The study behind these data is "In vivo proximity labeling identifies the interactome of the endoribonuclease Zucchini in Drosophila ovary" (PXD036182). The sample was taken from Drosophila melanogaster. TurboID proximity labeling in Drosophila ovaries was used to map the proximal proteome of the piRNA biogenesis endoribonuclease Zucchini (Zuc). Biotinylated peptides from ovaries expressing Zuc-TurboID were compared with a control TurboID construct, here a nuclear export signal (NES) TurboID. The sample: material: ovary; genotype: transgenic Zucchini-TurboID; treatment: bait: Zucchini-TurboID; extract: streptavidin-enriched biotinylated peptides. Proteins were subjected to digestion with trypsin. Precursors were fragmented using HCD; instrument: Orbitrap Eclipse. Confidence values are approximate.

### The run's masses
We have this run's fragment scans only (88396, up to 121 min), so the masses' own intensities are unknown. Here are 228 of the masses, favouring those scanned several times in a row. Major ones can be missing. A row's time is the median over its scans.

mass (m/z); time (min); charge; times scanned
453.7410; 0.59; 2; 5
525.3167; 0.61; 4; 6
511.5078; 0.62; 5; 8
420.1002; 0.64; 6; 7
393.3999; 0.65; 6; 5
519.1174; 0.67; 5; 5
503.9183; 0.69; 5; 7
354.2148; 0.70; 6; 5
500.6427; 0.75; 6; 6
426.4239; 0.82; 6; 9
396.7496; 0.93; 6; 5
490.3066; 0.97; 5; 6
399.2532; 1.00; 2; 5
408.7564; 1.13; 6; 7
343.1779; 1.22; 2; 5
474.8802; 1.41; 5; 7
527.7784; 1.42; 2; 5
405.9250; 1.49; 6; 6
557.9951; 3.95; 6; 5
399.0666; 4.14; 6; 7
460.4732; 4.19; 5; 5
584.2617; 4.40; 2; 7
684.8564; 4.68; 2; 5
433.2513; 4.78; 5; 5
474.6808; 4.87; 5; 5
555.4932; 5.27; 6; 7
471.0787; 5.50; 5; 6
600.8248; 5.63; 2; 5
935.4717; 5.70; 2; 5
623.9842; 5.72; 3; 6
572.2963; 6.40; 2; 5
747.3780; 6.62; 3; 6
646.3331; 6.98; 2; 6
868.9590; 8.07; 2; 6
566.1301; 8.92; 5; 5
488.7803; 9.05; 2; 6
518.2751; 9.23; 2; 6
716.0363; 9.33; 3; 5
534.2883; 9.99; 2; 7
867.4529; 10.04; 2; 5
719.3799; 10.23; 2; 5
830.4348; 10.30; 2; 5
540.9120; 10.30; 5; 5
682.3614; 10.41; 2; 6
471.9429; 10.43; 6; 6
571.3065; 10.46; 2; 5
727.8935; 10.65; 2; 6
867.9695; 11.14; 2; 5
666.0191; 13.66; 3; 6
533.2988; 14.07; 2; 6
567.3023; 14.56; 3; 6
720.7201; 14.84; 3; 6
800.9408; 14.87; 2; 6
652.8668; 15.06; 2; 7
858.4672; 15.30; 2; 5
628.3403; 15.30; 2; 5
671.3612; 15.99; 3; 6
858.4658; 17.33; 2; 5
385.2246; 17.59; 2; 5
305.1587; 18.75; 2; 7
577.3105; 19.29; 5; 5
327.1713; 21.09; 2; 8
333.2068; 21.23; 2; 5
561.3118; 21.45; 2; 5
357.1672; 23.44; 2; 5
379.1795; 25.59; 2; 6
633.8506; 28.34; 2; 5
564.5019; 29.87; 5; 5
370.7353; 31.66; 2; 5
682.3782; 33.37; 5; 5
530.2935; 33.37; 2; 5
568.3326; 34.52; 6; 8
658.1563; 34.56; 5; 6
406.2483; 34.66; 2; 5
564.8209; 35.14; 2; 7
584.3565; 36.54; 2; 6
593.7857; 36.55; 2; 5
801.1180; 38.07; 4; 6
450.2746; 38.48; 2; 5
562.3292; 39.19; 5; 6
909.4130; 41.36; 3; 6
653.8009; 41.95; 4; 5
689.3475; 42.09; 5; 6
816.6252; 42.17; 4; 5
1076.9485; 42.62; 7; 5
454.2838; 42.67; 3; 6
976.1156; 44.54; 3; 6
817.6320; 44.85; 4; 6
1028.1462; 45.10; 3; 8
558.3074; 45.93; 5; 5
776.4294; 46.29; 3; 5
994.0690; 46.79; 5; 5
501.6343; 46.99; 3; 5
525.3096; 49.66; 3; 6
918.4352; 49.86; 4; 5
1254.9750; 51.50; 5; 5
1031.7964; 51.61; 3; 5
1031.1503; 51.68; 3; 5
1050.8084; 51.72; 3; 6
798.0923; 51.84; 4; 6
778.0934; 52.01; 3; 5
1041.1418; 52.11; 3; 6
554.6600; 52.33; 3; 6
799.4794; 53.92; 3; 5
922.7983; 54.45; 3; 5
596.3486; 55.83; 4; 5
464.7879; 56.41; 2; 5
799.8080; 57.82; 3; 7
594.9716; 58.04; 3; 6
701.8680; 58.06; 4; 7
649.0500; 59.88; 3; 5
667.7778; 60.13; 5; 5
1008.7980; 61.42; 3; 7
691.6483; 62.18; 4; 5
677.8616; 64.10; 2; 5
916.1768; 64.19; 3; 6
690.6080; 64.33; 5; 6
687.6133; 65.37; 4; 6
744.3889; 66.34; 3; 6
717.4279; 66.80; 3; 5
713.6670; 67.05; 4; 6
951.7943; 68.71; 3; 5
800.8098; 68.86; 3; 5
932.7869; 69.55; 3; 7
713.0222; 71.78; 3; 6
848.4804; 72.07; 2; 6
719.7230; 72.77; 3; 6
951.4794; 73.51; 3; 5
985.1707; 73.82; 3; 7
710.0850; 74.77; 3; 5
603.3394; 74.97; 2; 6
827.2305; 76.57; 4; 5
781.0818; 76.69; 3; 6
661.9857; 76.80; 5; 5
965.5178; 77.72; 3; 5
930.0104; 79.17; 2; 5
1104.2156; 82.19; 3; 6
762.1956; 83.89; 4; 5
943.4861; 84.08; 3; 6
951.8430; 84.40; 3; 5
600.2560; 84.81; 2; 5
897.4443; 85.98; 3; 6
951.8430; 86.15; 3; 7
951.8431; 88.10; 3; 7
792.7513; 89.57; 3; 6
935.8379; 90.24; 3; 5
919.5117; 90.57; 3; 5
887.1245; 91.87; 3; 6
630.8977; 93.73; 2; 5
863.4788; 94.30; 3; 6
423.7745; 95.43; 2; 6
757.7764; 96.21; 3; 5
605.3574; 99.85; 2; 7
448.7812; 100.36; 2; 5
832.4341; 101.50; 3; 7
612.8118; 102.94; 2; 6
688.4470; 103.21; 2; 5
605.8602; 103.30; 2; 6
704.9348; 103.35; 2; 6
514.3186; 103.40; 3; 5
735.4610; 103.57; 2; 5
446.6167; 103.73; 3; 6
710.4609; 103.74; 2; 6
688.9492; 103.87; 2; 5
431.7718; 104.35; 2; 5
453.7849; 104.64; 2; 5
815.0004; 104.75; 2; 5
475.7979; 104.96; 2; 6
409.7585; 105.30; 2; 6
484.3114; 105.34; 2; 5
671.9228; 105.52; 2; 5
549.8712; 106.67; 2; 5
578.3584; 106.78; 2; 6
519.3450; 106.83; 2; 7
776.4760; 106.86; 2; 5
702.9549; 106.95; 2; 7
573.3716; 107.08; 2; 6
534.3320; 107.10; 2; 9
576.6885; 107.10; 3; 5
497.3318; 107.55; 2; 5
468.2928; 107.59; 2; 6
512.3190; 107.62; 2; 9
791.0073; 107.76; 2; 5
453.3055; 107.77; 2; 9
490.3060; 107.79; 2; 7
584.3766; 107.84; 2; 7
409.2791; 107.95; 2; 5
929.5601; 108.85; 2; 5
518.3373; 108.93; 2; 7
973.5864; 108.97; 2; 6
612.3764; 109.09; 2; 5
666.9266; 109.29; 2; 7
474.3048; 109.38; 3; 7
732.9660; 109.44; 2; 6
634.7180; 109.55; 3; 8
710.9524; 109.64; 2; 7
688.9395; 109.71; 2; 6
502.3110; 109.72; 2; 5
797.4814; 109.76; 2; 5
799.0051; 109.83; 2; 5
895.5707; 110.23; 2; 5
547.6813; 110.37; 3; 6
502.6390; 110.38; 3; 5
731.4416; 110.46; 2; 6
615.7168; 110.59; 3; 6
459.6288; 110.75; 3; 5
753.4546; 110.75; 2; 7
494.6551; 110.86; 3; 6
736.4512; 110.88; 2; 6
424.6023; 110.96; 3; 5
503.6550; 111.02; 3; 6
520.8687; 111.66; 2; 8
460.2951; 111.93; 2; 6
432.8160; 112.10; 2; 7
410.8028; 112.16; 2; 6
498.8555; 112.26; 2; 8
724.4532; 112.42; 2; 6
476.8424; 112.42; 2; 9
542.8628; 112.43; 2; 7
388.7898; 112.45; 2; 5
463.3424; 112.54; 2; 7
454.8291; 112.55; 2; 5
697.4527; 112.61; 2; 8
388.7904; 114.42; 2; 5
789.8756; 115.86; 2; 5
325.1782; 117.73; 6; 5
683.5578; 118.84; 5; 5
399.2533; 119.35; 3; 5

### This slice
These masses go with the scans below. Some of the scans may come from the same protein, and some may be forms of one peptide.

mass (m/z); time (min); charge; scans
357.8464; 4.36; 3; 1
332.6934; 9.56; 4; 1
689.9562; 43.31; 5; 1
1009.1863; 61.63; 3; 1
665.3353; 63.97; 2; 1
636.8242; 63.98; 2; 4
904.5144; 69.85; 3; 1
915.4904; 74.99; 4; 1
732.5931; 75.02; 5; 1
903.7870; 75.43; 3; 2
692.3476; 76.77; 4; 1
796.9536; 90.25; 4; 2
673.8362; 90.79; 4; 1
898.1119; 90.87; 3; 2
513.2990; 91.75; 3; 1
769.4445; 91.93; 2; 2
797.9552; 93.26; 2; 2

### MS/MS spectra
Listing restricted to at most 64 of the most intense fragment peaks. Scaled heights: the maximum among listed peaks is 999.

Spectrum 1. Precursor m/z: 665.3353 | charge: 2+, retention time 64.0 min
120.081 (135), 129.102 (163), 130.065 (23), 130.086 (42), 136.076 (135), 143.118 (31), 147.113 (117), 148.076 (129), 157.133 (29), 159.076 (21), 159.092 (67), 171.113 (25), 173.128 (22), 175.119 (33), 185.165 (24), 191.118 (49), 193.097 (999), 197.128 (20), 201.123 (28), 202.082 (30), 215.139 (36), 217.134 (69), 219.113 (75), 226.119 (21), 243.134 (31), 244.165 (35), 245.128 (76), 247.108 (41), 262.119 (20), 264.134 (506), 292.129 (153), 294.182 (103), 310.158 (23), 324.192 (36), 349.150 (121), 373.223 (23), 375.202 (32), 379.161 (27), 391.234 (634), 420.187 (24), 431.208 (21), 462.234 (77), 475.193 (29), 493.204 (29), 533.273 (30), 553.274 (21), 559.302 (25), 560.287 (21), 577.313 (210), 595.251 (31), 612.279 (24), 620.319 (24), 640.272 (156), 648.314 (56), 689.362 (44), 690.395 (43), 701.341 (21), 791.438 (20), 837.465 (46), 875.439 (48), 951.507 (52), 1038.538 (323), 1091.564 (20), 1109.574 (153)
Proposed sequence: [Carbamidomethyl]-YASNFLWPFK
ID confidence: good, 90%
Fragment annotation: immonium F (120.08), y1-H2O (129.10), y1-NH3 (130.09), immonium Y (136.08), y1 (147.11), AS internal (159.08), immonium W (159.09), a1 (193.10), SN internal (202.08), PF-CO internal (217.13), PF internal (245.13), NF internal (262.12), a2 (264.13), b2 (292.13), y2 (294.18), SNF internal (349.15), y3-H2O (373.22), NFL internal (375.20), b3 (379.16), y3 (391.23), ASNF internal (420.19), WPF internal (431.21), SNFL internal (462.23), b4-H2O (475.19), b4 (493.20), y4-H2O (559.30), y4-NH3 (560.29), y4 (577.31), a5 (612.28), b5 (640.27), y5 (690.40), y6 (837.47), y7 (951.51), y8 (1038.54), y9-H2O (1091.56), y9 (1109.57)

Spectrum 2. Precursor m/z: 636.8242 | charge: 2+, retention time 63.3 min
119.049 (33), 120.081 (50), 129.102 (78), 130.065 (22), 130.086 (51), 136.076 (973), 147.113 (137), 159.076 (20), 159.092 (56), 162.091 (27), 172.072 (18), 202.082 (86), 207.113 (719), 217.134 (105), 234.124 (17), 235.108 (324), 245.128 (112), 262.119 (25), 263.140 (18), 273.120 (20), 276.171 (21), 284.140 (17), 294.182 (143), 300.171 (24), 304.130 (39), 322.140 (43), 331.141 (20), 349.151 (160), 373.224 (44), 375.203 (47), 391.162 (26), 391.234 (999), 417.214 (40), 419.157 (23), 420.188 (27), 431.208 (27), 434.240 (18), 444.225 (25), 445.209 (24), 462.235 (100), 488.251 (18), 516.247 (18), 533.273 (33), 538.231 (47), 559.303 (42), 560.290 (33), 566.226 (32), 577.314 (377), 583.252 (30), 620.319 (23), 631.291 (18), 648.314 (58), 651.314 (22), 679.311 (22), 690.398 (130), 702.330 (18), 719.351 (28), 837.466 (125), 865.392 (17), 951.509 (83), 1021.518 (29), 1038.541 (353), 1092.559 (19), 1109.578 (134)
Compared with scan 1, this peptide measures about 57.02 Da lighter. Recurring here: scan 1's y2, y3, y4, y5, y6, y7, y8 and y9. Moved by the same mass: that scan's b2 to 235.11, b3 to 322.14, b5 to 583.25.
Proposed sequence: YASNFLWPFK
ID confidence: firm, 99%
Fragment annotation: immonium F (120.08), y1-H2O (129.10), y1-NH3 (130.09), immonium Y (136.08), y1 (147.11), AS internal (159.08), immonium W (159.09), SN internal (202.08), a2 (207.11), PF-CO internal (217.13), NF-CO internal (234.12), b2 (235.11), PF internal (245.13), NF internal (262.12), ASN internal (273.12), y2-H2O (276.17), WP internal (284.14), y2 (294.18), LW internal (300.17), b3-H2O (304.13), b3 (322.14), SNF-H2O internal (331.14), SNF internal (349.15), y3-H2O (373.22), NFL internal (375.20), y3 (391.23), b4-NH3 (419.16), ASNF internal (420.19), WPF internal (431.21), SNFL internal (462.24), y4-H2O (559.30), y4-NH3 (560.29), b5-NH3 (566.23), y4 (577.31), b5 (583.25), b6-NH3 (679.31), y5 (690.40), y6 (837.47), b7-NH3 (865.39), y7 (951.51), y8-NH3 (1021.52), y8 (1038.54), y9-NH3 (1092.56), y9 (1109.58)

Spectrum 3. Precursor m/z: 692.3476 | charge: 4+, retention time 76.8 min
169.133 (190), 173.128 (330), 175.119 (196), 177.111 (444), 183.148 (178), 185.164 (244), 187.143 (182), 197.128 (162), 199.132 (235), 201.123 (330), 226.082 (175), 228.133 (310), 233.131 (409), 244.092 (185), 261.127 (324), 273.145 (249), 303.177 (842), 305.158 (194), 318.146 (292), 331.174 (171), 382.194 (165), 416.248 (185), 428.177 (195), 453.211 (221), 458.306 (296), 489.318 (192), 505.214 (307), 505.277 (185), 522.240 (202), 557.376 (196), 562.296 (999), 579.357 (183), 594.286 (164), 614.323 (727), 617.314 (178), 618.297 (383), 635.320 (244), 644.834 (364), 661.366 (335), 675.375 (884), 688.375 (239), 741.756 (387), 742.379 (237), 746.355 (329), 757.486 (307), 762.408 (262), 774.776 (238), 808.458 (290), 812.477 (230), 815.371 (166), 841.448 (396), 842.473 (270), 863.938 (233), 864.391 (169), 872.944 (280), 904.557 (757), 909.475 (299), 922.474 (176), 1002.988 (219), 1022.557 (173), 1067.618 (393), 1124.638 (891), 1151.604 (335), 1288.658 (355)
Proposed sequence: QAH[Carbamidomethyl]QIQC[Carbamidomethyl]VEDLVHEIFTVGPNFK
ID confidence: tentative, 55%
Alternative assignments: [Carbamidomethyl]-QAHQIQC[Carbamidomethyl]VEDLVHEIFTVGPNFK, speculative, 5%
Positional isomers that this scan does not fully resolve.
Fragment annotation under the best match: y5-NH3^2 (273.15), b6^2 (382.19), b7-H2O^2 (453.21), b4-NH3 (505.21), y4 (505.28), b4 (522.24), y5 (562.30), b5-H2O (617.31), b5-NH3 (618.30), b5 (635.32), y11^2 (644.83), y6 (661.37), b6-NH3 (746.36), y7 (762.41), y15-H2O^2 (863.94), b14-NH3^2 (864.39), y15^2 (872.94), y8 (909.48), y16^2 (922.47), b16^2 (1002.99), y9 (1022.56), y10 (1151.60), y11 (1288.66)

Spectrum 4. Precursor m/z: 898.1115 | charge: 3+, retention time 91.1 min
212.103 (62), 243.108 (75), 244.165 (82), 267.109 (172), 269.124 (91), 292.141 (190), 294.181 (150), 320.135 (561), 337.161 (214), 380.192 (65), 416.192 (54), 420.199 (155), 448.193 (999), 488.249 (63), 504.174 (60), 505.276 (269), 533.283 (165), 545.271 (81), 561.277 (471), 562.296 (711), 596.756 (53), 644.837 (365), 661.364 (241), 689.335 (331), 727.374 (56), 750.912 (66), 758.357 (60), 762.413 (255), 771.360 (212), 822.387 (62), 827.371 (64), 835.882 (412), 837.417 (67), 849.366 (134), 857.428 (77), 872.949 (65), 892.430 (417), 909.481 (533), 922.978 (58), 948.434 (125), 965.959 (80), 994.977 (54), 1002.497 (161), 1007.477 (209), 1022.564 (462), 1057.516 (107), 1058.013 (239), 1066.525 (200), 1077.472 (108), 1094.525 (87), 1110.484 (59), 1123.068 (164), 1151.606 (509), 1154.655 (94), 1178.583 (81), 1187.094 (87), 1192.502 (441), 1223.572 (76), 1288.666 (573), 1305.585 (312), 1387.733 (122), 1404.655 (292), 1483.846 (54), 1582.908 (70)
Proposed sequence: [Gln->pyro-Glu]-QAHQIQC[Carbamidomethyl]VEDLVHEIFTVGPNFK
ID confidence: firm, 99%
Fragment annotation: PN internal (212.10), HE internal (267.11), GPN internal (269.12), a3 (292.14), y2 (294.18), b3 (320.14), AHQ internal (337.16), HEI internal (380.19), GPNF internal (416.19), a4 (420.20), b4 (448.19), y4-NH3 (488.25), C[Carbamidomethyl]VED internal (504.17), y4 (505.28), a5 (533.28), y5-NH3 (545.27), b5 (561.28), y5 (562.30), b10^2 (596.76), y11^2 (644.84), y6 (661.36), b6 (689.34), y13^2 (750.91), y7 (762.41), b13^2 (771.36), b14-NH3^2 (827.37), b14^2 (835.88), y21^3 (837.42), b7 (849.37), y15^2 (872.95), b15^2 (892.43), y8 (909.48), b8 (948.43), b16^2 (965.96), y17^2 (1002.50), b17-H2O^2 (1007.48), y9 (1022.56), y18-NH3^2 (1058.01), y18^2 (1066.53), b9 (1077.47), b19^2 (1094.53), y19^2 (1123.07), y10 (1151.61), y20-NH3^2 (1178.58), y20^2 (1187.09), b10 (1192.50), y11 (1288.67), b11 (1305.59), y12 (1387.73), b12 (1404.66)

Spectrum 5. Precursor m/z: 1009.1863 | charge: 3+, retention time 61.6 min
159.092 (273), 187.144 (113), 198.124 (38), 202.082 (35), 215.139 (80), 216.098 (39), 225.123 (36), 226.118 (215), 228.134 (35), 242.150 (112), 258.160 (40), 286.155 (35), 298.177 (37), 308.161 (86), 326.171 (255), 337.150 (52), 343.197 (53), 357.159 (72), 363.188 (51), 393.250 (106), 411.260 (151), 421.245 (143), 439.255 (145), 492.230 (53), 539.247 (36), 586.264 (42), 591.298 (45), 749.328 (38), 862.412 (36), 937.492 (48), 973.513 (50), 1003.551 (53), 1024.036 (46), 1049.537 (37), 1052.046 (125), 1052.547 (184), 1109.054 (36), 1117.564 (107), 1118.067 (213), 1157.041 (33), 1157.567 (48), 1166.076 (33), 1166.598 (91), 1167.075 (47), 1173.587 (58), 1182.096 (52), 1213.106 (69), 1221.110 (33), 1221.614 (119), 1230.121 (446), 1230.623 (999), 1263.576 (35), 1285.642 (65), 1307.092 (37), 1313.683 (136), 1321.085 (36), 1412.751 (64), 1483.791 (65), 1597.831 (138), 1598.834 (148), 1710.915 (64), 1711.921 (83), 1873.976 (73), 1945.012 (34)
Proposed sequence: [Gln->pyro-Glu]-QLTLQPQMGTAYINAVFYGRKAVESEK
ID confidence: firm, 99%
Fragment annotation: LT-CO internal (187.14), QP-CO internal (198.12), LT internal (215.14), b2 (225.12), QP internal (226.12), IN internal (228.13), LQ internal (242.15), a3 (298.18), b3-H2O (308.16), b3 (326.17), TLQ internal (343.20), PQM internal (357.16), y3 (363.19), a4 (411.26), b4-H2O (421.25), b4 (439.26), y4 (492.23), PQMGTA internal (586.26), y5 (591.30), y16^2 (937.49), y9 (1003.55), y19^2 (1052.05), y19^2+i (1052.55), y20-NH3^2 (1109.05), y20^2 (1117.56), y20^2+i (1118.07), y22-H2O^2 (1221.11), y22-NH3^2 (1221.61), y22^2 (1230.12), y22^2+i (1230.62), y23-NH3^2 (1285.64), y11 (1313.68), y12 (1412.75), y13 (1483.79), y14 (1597.83), y14+i (1598.83), y15 (1710.92), y15+i (1711.92), y16 (1873.98), y17 (1945.01)

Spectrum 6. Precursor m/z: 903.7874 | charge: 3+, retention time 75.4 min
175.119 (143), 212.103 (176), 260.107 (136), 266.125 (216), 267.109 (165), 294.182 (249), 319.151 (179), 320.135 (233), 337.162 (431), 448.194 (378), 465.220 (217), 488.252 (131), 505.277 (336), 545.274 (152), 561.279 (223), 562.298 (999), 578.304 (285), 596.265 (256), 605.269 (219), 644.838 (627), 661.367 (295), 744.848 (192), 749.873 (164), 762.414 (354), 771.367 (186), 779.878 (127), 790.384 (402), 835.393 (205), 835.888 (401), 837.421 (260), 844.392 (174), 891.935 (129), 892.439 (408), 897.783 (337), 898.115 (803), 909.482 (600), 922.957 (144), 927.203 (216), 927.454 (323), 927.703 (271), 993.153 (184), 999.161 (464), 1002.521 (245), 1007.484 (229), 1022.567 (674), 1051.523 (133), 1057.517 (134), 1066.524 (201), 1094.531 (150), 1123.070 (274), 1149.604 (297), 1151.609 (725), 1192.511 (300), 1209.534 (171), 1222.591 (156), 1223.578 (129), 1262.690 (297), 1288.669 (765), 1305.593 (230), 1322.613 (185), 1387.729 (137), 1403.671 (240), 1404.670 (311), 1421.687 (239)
Against scan 4, the neutral mass is about 17.03 Da heavier. Recurring here: scan 4's y9, y10, y11, y11^2, y12, y18^2, y19^2 and y21^3. Shifted by that mass, divided by the ion's charge: scan 4's b3 to 337.16, b4 to 465.22, b5 to 578.30, b10 to 1209.53, b10^2 to 605.27.
Proposed sequence: QAHQIQC[Carbamidomethyl]VEDLVHEIFTVGPNFK
ID confidence: firm, 99%
Fragment annotation: PN internal (212.10), C[Carbamidomethyl]V internal (260.11), HQ internal (266.13), HE internal (267.11), y2 (294.18), b3-H2O (319.15), b3-NH3 (320.14), b3 (337.16), b4-NH3 (448.19), b4 (465.22), y4-NH3 (488.25), y4 (505.28), y5-NH3 (545.27), b5-NH3 (561.28), y5 (562.30), b5 (578.30), b10-H2O^2 (596.27), b10^2 (605.27), y11^2 (644.84), y6 (661.37), y7 (762.41), b13-NH3^2 (771.37), b13^2 (779.88), b14-H2O^2 (835.39), b14-NH3^2 (835.89), y21^3 (837.42), b14^2 (844.39), b15-H2O^2 (891.94), p-H2O^3 (897.78), p-NH3^3 (898.12), y8 (909.48), y9 (1022.57), y18-H2O^2 (1057.52), y18^2 (1066.52), b19-NH3^2 (1094.53), y19^2 (1123.07), y10 (1151.61), b10-NH3 (1192.51), b10 (1209.53), y11 (1288.67), b11-NH3 (1305.59), b11 (1322.61), y12 (1387.73), b12-H2O (1403.67), b12-NH3 (1404.67), b12 (1421.69)

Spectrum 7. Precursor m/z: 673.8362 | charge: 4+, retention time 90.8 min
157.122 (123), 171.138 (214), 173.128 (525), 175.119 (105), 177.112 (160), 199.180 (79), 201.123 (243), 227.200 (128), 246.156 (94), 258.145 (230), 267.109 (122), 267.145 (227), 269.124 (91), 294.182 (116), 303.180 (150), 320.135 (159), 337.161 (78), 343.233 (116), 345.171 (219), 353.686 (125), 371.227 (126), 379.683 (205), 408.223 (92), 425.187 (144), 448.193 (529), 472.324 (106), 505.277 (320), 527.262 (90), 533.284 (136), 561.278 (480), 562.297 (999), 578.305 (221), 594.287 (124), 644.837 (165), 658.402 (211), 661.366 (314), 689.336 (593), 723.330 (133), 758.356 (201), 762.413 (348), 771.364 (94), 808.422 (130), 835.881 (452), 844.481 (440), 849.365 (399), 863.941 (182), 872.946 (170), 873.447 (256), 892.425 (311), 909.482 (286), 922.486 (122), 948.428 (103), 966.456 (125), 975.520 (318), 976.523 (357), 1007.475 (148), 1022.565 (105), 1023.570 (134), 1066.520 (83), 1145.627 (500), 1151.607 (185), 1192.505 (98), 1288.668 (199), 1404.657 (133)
Same neutral mass as scan 4, at another charge and at about the same time. Shared peaks include that scan's y7, y8, y9, y10, y11, y11^2, y15^2 and y18^2.
Proposed sequence: [Gln->pyro-Glu]-QAHQIQC[Carbamidomethyl]VEDLVHEIFTVGPNFK
ID confidence: firm, 99%
Fragment annotation: TV-CO internal (173.13), TV internal (201.12), TVG internal (258.15), HE internal (267.11), GPN internal (269.12), y2 (294.18), b3 (320.14), AHQ internal (337.16), b6^2 (345.17), y3 (408.22), b7^2 (425.19), b4 (448.19), y4 (505.28), HEIF internal (527.26), a5 (533.28), b5 (561.28), y5 (562.30), y11^2 (644.84), y6 (661.37), b6 (689.34), y7 (762.41), b13^2 (771.36), y14^2 (808.42), b14^2 (835.88), b7 (849.37), y15-H2O^2 (863.94), y15^2 (872.95), y15^2+i (873.45), b15^2 (892.43), y8 (909.48), y16^2 (922.49), b8 (948.43), b17-H2O^2 (1007.48), y9 (1022.57), y9+i (1023.57), y18^2 (1066.52), y10 (1151.61), b10 (1192.51), y11 (1288.67), b12 (1404.66)

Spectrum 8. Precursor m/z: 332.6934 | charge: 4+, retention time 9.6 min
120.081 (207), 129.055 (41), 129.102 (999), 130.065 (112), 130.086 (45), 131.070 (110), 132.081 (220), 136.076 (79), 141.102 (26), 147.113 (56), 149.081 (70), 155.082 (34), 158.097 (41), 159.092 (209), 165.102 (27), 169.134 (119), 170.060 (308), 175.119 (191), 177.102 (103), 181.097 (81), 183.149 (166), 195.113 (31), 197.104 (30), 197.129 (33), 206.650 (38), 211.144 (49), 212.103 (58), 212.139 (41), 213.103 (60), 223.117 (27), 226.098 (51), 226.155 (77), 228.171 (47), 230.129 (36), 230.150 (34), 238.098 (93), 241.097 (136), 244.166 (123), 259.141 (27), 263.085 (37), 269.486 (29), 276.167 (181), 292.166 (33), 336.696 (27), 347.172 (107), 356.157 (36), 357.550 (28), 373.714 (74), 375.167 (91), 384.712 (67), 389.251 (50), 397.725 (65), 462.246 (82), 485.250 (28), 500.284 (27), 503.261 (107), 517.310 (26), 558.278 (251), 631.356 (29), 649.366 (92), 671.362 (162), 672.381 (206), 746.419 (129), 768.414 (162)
Proposed sequence: WAPVKPGGYKPK
ID confidence: good, 90%
Fragment annotation: y1-H2O (129.10), y1-NH3 (130.09), immonium Y (136.08), y1 (147.11), immonium W (159.09), y2-H2O (226.16), a2 (230.13), y2 (244.17), y10^3 (357.55), y7^2 (373.71), y4-H2O (517.31), y6 (649.37), y7 (746.42)

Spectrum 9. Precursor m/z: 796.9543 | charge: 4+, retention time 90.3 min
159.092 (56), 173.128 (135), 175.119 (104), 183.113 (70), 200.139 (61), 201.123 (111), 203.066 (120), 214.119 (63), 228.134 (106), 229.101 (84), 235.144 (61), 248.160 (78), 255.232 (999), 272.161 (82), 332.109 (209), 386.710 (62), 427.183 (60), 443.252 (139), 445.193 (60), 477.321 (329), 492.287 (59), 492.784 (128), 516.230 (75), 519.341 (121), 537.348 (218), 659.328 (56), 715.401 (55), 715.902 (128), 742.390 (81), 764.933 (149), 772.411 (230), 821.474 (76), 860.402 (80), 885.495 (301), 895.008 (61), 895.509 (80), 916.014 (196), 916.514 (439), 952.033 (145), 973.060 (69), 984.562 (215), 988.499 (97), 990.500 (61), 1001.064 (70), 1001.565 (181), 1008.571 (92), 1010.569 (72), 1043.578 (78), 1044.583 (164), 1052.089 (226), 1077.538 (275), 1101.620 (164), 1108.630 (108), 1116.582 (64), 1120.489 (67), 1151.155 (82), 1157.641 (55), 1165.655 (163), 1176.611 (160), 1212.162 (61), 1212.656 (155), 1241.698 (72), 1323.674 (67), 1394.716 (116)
Proposed sequence: NYRPQILVLSGLPNTRPVLVDLAYMLTK
ID confidence: good, 90%
Fragment annotation: y2 (248.16), b6^2 (386.71), b7^2 (443.25), y4 (492.29), b8^2 (492.78), b5 (659.33), b6 (772.41), b7 (885.50), y16^2 (916.01), b17-NH3^2 (952.03), b8 (984.56), y18^2 (1001.06), b18-NH3^2 (1001.57), y19^2 (1044.58), b11 (1241.70)

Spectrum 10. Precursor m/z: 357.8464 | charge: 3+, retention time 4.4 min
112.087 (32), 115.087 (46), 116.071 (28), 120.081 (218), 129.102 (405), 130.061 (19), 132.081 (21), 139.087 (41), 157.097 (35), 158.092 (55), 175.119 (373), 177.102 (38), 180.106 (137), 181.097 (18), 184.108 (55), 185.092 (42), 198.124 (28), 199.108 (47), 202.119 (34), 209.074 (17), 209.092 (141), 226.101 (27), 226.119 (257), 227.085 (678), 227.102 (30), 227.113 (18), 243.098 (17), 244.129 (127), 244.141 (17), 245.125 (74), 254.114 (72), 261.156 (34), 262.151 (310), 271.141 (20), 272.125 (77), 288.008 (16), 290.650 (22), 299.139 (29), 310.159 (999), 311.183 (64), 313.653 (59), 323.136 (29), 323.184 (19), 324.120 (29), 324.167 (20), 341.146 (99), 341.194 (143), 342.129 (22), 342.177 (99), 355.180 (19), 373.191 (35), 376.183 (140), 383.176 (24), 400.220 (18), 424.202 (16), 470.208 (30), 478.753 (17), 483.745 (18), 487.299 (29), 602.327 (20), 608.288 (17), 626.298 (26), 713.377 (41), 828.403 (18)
Proposed sequence: DKDK[Biotin]PSR
ID confidence: good, 90%
Fragment annotation: immonium R-NH3 (112.09), y1-NH3 (158.09), y1 (175.12), y3^2 (180.11), b2-H2O (226.12), b2-NH3 (227.10), b2 (244.13), y2-H2O (244.14), y2-NH3 (245.13), y2 (262.15), b3-H2O (341.15), y3-H2O (341.19), b3-NH3 (342.13), y3-NH3 (342.18), y6^2 (478.75), y4 (713.38), y5 (828.40)

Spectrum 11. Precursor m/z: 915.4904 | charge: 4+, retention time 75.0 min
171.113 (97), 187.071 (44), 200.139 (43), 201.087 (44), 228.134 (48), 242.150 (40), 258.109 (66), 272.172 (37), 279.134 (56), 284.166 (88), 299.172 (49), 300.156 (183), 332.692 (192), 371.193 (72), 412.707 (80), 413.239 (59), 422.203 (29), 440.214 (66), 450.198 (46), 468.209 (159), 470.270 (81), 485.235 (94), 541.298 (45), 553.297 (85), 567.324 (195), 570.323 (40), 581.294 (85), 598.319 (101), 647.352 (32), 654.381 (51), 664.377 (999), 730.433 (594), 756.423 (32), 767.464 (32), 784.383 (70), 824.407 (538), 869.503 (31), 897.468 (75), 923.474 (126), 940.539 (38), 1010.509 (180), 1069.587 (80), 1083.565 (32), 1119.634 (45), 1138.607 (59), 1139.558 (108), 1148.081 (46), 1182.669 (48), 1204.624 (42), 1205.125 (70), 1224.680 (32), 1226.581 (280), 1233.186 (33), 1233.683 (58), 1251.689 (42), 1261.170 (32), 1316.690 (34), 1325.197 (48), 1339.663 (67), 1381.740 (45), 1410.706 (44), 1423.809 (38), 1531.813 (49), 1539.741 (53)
Proposed sequence: LGEANIADIIQLLEAKEGKIEAISESVC[Carbamidomethyl]PPPTPR
ID confidence: firm, 99%
Fragment annotation: b2 (171.11), GE internal (187.07), AK internal (200.14), EA internal (201.09), NI internal (228.13), IQ internal (242.15), GEA internal (258.11), y2 (272.17), y5^2 (284.17), ANI internal (299.17), b3 (300.16), y6^2 (332.69), b4 (371.19), y7^2 (412.71), IADI internal (413.24), b5-NH3 (468.21), y4 (470.27), b5 (485.24), y5 (567.32), a6 (570.32), b6-NH3 (581.29), b6 (598.32), y6-NH3 (647.35), y6 (664.38), b8 (784.38), y7 (824.41), b9 (897.47), y8 (923.47), y9 (1010.51), y20^2 (1083.57), b11 (1138.61), y10 (1139.56), y21^2 (1148.08), y22^2 (1204.62), y22^2+i (1205.13), y11 (1226.58), b12-H2O (1233.68), b12 (1251.69), y23^2 (1261.17), y12 (1339.66), y25^2 (1381.74), y13 (1410.71), y14 (1539.74)

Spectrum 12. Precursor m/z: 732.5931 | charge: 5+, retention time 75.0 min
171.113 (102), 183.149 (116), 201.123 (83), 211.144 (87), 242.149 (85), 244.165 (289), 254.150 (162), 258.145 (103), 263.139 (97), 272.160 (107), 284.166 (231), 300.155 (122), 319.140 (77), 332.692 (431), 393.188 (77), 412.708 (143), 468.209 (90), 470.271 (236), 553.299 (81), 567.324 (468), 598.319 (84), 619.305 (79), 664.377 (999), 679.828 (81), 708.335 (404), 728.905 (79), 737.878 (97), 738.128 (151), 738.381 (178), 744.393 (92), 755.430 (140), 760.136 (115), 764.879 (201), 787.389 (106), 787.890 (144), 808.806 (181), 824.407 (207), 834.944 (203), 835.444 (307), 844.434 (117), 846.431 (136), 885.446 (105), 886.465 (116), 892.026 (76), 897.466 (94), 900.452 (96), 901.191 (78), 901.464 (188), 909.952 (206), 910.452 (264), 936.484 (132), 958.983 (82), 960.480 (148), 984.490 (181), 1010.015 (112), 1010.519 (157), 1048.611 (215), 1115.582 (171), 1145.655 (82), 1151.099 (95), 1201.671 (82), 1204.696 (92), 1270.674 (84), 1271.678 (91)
Same neutral mass as scan 11, in a different charge state and at about the same time. Shared peaks include scan 11's b9, y4, y5, y5^2, y6, y6^2, y7 and y7^2.
Proposed sequence: LGEANIADIIQLLEAKEGKIEAISESVC[Carbamidomethyl]PPPTPR
ID confidence: good, 90%
Fragment annotation: b2 (171.11), a3 (272.16), y5^2 (284.17), b3 (300.16), y6^2 (332.69), y7^2 (412.71), b5-NH3 (468.21), y4 (470.27), y5 (567.32), b6 (598.32), y6 (664.38), y7 (824.41), b9 (897.47)

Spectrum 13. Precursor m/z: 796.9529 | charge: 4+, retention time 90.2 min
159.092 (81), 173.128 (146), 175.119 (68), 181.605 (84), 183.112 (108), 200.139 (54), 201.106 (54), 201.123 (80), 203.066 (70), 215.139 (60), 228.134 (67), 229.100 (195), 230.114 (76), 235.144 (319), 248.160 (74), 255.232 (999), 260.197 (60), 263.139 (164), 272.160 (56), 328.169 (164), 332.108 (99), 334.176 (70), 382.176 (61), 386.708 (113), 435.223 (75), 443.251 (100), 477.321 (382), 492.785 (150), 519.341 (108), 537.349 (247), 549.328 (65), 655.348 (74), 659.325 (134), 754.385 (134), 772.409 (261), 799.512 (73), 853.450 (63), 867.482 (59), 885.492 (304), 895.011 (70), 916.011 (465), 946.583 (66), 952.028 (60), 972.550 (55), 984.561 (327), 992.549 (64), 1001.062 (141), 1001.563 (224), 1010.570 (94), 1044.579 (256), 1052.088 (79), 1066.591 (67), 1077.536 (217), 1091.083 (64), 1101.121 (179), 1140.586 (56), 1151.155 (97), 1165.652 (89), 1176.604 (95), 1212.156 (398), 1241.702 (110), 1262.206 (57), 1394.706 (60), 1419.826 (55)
Same precursor as scan 9 and at about the same time. Shared peaks include scan 9's b7^2, b8, b8^2, b11, y2, y16^2, y18^2 and y19^2.
Proposed sequence: NYRPQILVLSGLPNTRPVLVDLAYMLTK
ID confidence: good, 90%
Fragment annotation: y2 (248.16), b6^2 (386.71), b7^2 (443.25), b8^2 (492.79), b9^2 (549.33), y5 (655.35), b5 (659.33), b6 (772.41), y15^2 (867.48), b7 (885.49), y16^2 (916.01), b17-NH3^2 (952.03), y17^2 (972.55), b8 (984.56), y18-NH3^2 (992.55), y18^2 (1001.06), b18-NH3^2 (1001.56), y19^2 (1044.58), y20^2 (1101.12), b11 (1241.70)

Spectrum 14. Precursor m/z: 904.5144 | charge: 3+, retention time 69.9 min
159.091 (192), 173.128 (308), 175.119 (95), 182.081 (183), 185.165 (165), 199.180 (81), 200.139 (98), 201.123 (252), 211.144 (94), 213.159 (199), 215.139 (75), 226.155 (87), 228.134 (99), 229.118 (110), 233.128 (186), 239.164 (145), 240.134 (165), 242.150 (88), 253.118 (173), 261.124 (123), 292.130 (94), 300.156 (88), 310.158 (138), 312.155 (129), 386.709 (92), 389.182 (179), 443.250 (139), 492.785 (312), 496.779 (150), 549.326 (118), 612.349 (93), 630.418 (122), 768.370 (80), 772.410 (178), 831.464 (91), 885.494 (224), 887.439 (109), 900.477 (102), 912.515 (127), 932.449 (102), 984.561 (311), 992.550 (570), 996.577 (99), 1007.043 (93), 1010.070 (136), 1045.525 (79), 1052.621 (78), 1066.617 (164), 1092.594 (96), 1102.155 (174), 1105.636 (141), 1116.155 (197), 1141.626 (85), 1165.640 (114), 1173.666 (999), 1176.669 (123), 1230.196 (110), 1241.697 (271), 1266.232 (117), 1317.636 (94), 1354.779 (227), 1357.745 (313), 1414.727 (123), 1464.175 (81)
Compared with scan 13, the neutral mass is about 473.26 Da lighter. Shared peaks include that scan's b6, b6^2, b7, b7^2, b8, b8^2, b9^2 and b11. Shifted by that mass: that scan's y5 to 182.08 (y1 here).
Proposed sequence: NYRPQILVLSGLPNTRPVLVDLAY
ID confidence: firm, 99%
Fragment annotation: LS-CO internal (173.13), y1 (182.08), LV-CO internal (185.17), LS internal (201.12), LP internal (211.14), LV internal (213.16), DL internal (229.12), QI internal (242.15), y2 (253.12), DLA internal (300.16), b6^2 (386.71), b7^2 (443.25), b8^2 (492.79), b9^2 (549.33), b11-H2O^2 (612.35), b6 (772.41), b7 (885.49), b8 (984.56), b18^2 (1010.07), b19^2 (1066.62), b20^2 (1116.16), b21^2 (1173.67), b11 (1241.70), b12 (1354.78), y12 (1357.75)

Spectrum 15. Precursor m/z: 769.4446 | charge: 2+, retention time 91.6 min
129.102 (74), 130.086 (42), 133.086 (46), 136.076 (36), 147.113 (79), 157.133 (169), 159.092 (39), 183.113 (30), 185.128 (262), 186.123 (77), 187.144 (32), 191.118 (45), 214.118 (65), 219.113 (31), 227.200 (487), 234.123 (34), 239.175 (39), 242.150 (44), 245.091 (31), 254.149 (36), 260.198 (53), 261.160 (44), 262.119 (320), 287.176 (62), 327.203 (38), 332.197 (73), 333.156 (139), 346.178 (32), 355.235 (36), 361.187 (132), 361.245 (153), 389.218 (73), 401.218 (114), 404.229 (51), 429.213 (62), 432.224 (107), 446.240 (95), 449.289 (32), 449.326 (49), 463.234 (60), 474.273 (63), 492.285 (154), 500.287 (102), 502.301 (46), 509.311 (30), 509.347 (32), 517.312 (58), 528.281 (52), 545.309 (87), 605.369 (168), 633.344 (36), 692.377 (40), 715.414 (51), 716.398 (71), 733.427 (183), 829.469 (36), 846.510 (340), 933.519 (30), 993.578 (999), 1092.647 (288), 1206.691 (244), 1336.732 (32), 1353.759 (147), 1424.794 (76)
Proposed sequence: IAFNVFLQLMTIK
ID confidence: firm, 99%
Fragment annotation: y1-H2O (129.10), y1-NH3 (130.09), y1 (147.11), a2 (157.13), b2 (185.13), NV-CO internal (186.12), AF-CO internal (191.12), NV internal (214.12), AF internal (219.11), FN-CO internal (234.12), LQ internal (242.15), y2 (260.20), FL internal (261.16), FN internal (262.12), b3 (332.20), AFN internal (333.16), LMT internal (346.18), LQL internal (355.24), FNV internal (361.19), y3 (361.25), FLQ internal (389.22), b4-NH3 (429.21), AFNV internal (432.22), b4 (446.24), y4-H2O (474.27), y4 (492.29), FLQL internal (502.30), a5 (517.31), b5-NH3 (528.28), b5 (545.31), y5 (605.37), b6 (692.38), y6-H2O (715.41), y6-NH3 (716.40), y6 (733.43), y7 (846.51), b8 (933.52), y8 (993.58), y9 (1092.65), y10 (1206.69), y11-NH3 (1336.73), y11 (1353.76), y12 (1424.79)

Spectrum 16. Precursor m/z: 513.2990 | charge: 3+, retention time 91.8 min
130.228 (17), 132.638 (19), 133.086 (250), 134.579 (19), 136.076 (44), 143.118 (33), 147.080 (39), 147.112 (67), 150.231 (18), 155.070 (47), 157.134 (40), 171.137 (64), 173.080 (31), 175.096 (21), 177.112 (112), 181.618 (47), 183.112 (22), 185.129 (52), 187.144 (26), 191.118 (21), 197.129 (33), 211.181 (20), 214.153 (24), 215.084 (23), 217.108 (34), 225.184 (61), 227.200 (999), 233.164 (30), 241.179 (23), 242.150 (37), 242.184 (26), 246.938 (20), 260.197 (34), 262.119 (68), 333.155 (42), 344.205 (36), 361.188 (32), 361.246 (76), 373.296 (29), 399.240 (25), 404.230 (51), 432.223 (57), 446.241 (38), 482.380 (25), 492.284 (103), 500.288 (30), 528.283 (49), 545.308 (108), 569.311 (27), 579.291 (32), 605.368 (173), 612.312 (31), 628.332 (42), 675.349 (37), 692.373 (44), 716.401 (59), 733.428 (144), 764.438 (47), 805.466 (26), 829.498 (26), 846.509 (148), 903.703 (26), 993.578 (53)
Same neutral mass as scan 15, in a different charge state and at about the same time. The peaks in common include that scan's y1, y2, y3, y4, y5, y6, y7 and y8.
Proposed sequence: IAFNVFLQLMTIK
ID confidence: firm, 99%
Fragment annotation: y1 (147.11), a2 (157.13), b2 (185.13), y2-H2O (242.18), y2 (260.20), AFN internal (333.16), FNV internal (361.19), y3 (361.25), AFNV internal (432.22), b4 (446.24), y4 (492.28), b5-NH3 (528.28), b5 (545.31), y5 (605.37), b6-NH3 (675.35), b6 (692.37), y6-NH3 (716.40), y6 (733.43), b7 (805.47), y7 (846.51), y8 (993.58)

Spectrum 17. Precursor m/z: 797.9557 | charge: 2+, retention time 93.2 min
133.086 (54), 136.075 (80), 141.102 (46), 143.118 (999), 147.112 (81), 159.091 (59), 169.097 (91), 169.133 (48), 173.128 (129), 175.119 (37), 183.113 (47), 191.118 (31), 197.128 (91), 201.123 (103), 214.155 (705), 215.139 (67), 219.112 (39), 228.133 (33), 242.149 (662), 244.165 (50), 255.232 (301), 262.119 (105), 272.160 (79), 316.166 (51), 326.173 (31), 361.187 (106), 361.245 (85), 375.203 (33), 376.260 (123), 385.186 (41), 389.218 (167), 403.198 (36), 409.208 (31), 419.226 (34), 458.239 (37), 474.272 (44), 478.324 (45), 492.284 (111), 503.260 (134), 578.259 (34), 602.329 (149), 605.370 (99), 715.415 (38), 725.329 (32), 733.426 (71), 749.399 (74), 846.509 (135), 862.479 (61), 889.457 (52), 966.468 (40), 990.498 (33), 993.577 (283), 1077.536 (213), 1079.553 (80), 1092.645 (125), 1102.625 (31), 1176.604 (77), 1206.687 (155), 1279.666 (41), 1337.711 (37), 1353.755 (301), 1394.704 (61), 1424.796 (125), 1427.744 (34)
Compared with scan 16, this peptide measures about 57.02 Da heavier. Shared peaks include scan 16's y1, y3, y4, y5, y6, y7 and y8. Shifted by that mass: scan 16's b2 to 242.15, b4 to 503.26, b5 to 602.33, b6 to 749.40, b7 to 862.48.
Proposed sequence: [Carbamidomethyl]-IAFNVFLQLMTIK
ID confidence: good, 90%
Fragment annotation: a1 (143.12), y1 (147.11), AF-CO internal (191.12), TI-H2O internal (197.13), a2 (214.16), TI internal (215.14), AF internal (219.11), b2 (242.15), FN internal (262.12), FNV internal (361.19), y3 (361.25), b3 (389.22), y4-H2O (474.27), y4 (492.28), b4 (503.26), b5 (602.33), y5 (605.37), y6-H2O (715.42), y6 (733.43), b6 (749.40), y7 (846.51), b7 (862.48), y8 (993.58), y9 (1092.65), y10 (1206.69), y11 (1353.76), y12 (1424.80)

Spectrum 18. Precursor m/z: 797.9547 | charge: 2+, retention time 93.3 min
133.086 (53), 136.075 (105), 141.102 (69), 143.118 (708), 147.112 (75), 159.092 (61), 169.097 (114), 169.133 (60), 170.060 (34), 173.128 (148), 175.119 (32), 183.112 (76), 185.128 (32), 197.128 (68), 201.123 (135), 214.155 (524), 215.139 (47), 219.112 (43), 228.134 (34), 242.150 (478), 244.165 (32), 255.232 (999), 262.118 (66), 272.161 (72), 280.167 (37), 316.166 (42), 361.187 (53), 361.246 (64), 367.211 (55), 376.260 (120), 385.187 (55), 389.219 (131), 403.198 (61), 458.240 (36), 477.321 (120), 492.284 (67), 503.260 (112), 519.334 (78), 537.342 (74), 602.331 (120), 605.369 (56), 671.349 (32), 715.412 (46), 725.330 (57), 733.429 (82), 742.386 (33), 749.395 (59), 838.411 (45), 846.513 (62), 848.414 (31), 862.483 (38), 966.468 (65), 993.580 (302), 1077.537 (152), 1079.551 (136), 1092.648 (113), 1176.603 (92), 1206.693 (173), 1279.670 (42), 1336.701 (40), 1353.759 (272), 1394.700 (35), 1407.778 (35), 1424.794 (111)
The same precursor as scan 17 and at about the same time. The peaks in common include that scan's y5, y6, y7, y8, y9, y10, y11 and y12.
Proposed sequence: [Carbamidomethyl]-IAFNVFLQLMTIK
ID confidence: good, 90%
Fragment annotation: a1 (143.12), y1 (147.11), TI-H2O internal (197.13), a2 (214.16), TI internal (215.14), AF internal (219.11), b2 (242.15), FN internal (262.12), FNV internal (361.19), y3 (361.25), b3 (389.22), y4 (492.28), b4 (503.26), b5 (602.33), y5 (605.37), y6-H2O (715.41), y6 (733.43), b6 (749.40), y7 (846.51), b7 (862.48), y8 (993.58), y9 (1092.65), y10 (1206.69), y11 (1353.76), y12-NH3 (1407.78), y12 (1424.79)

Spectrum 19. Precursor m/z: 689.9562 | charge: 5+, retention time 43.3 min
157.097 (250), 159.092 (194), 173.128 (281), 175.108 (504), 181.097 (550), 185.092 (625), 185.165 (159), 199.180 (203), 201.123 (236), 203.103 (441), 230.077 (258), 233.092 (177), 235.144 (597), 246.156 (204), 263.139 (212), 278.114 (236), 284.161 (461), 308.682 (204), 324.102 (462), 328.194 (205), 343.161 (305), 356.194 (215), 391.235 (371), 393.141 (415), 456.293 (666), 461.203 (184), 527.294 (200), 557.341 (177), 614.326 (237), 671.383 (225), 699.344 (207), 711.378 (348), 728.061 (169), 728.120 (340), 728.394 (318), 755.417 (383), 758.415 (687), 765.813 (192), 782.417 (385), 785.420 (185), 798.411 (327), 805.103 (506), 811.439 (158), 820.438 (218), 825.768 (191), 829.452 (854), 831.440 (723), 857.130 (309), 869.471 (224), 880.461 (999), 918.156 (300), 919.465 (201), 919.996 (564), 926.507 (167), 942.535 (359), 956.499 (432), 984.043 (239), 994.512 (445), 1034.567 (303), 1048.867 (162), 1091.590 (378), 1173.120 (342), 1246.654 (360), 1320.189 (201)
Proposed sequence: TTVYNDLFFYNTKTVEWRQLKSPSGPTPR
ID confidence: firm, 99%
Fragment annotation: immonium W (159.09), TV-CO internal (173.13), a2 (175.11), b2-H2O (185.09), TV internal (201.12), b2 (203.10), ND internal (230.08), VY-CO internal (235.14), VY internal (263.14), YN internal (278.11), b3-H2O (284.16), NDL internal (343.16), y7^2 (356.19), YND internal (393.14), y5 (527.29), y6 (614.33), y7 (711.38), y19^3 (728.06), y19^3+i (728.39), y13^2 (755.42), y20^3 (782.42), y8 (798.41), y21^3 (831.44), y15^2 (869.47), y22^3 (880.46), y23^3 (918.16), y16^2 (920.00), y9 (926.51), y24^3 (956.50), y17^2 (984.04), y25^3 (994.51), y18^2 (1034.57), y26^3 (1048.87), y19^2 (1091.59), y20^2 (1173.12), y21^2 (1246.65), y22^2 (1320.19)

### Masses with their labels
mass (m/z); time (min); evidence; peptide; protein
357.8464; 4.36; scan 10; DKDK[Biotin]PSR; Ncc69
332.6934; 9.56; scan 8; WAPVKPGGYKPK; LD47970p (Q9VTZ7)
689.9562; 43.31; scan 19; TTVYNDLFFYNTKTVEWRQLKSPSGPTPR; LD47970p (Q9VTZ7)
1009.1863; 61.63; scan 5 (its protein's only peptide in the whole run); [Gln->pyro-Glu]-QLTLQPQMGTAYINAVFYGRKAVESEK; Cul3 (rests on one peptide)
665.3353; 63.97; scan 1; [Carbamidomethyl]-YASNFLWPFK; RpL7
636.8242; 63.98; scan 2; YASNFLWPFK; RpL7
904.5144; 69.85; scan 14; NYRPQILVLSGLPNTRPVLVDLAY; Ncc69
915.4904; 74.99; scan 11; LGEANIADIIQLLEAKEGKIEAISESVC[Carbamidomethyl]PPPTPR; LD47970p (Q9VTZ7)
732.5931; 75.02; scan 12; LGEANIADIIQLLEAKEGKIEAISESVC[Carbamidomethyl]PPPTPR; LD47970p (Q9VTZ7)
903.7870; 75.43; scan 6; QAHQIQC[Carbamidomethyl]VEDLVHEIFTVGPNFK; RpL7
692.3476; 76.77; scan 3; QAH[Carbamidomethyl]QIQC[Carbamidomethyl]VEDLVHEIFTVGPNFK (uncertain); RpL7, if the peptide is right
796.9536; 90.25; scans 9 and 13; NYRPQILVLSGLPNTRPVLVDLAYMLTK; Ncc69
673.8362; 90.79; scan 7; [Gln->pyro-Glu]-QAHQIQC[Carbamidomethyl]VEDLVHEIFTVGPNFK; RpL7
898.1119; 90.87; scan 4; [Gln->pyro-Glu]-QAHQIQC[Carbamidomethyl]VEDLVHEIFTVGPNFK; RpL7
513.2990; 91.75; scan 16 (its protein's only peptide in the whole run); IAFNVFLQLMTIK; RE19335p (Q8SXJ8) (rests on one peptide)
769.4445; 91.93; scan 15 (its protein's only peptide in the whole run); IAFNVFLQLMTIK; RE19335p (Q8SXJ8) (rests on one peptide)
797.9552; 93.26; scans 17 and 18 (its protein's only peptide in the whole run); [Carbamidomethyl]-IAFNVFLQLMTIK; RE19335p (Q8SXJ8) (rests on one peptide)

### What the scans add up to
- Scans 1, 2, 4, 6 and 7: 2 peptides of Large ribosomal subunit protein uL30 (RpL7, P32100). These scans cover residues 184-216 of its 252 residues. Scan 3 may belong here too.
- Scans 8, 11, 12 and 19: 3 peptides of LD47970p (anon-WO0172774.58, Q9VTZ7). These scans cover residues 36-69, 96-124 and 292-303 of its 509 residues.
- Scans 9, 10, 13 and 14: 3 peptides of Sodium chloride cotransporter 69, isoform E (Ncc69, M9PI37). These scans cover residues 101-107 and 709-736 of its 1207 residues.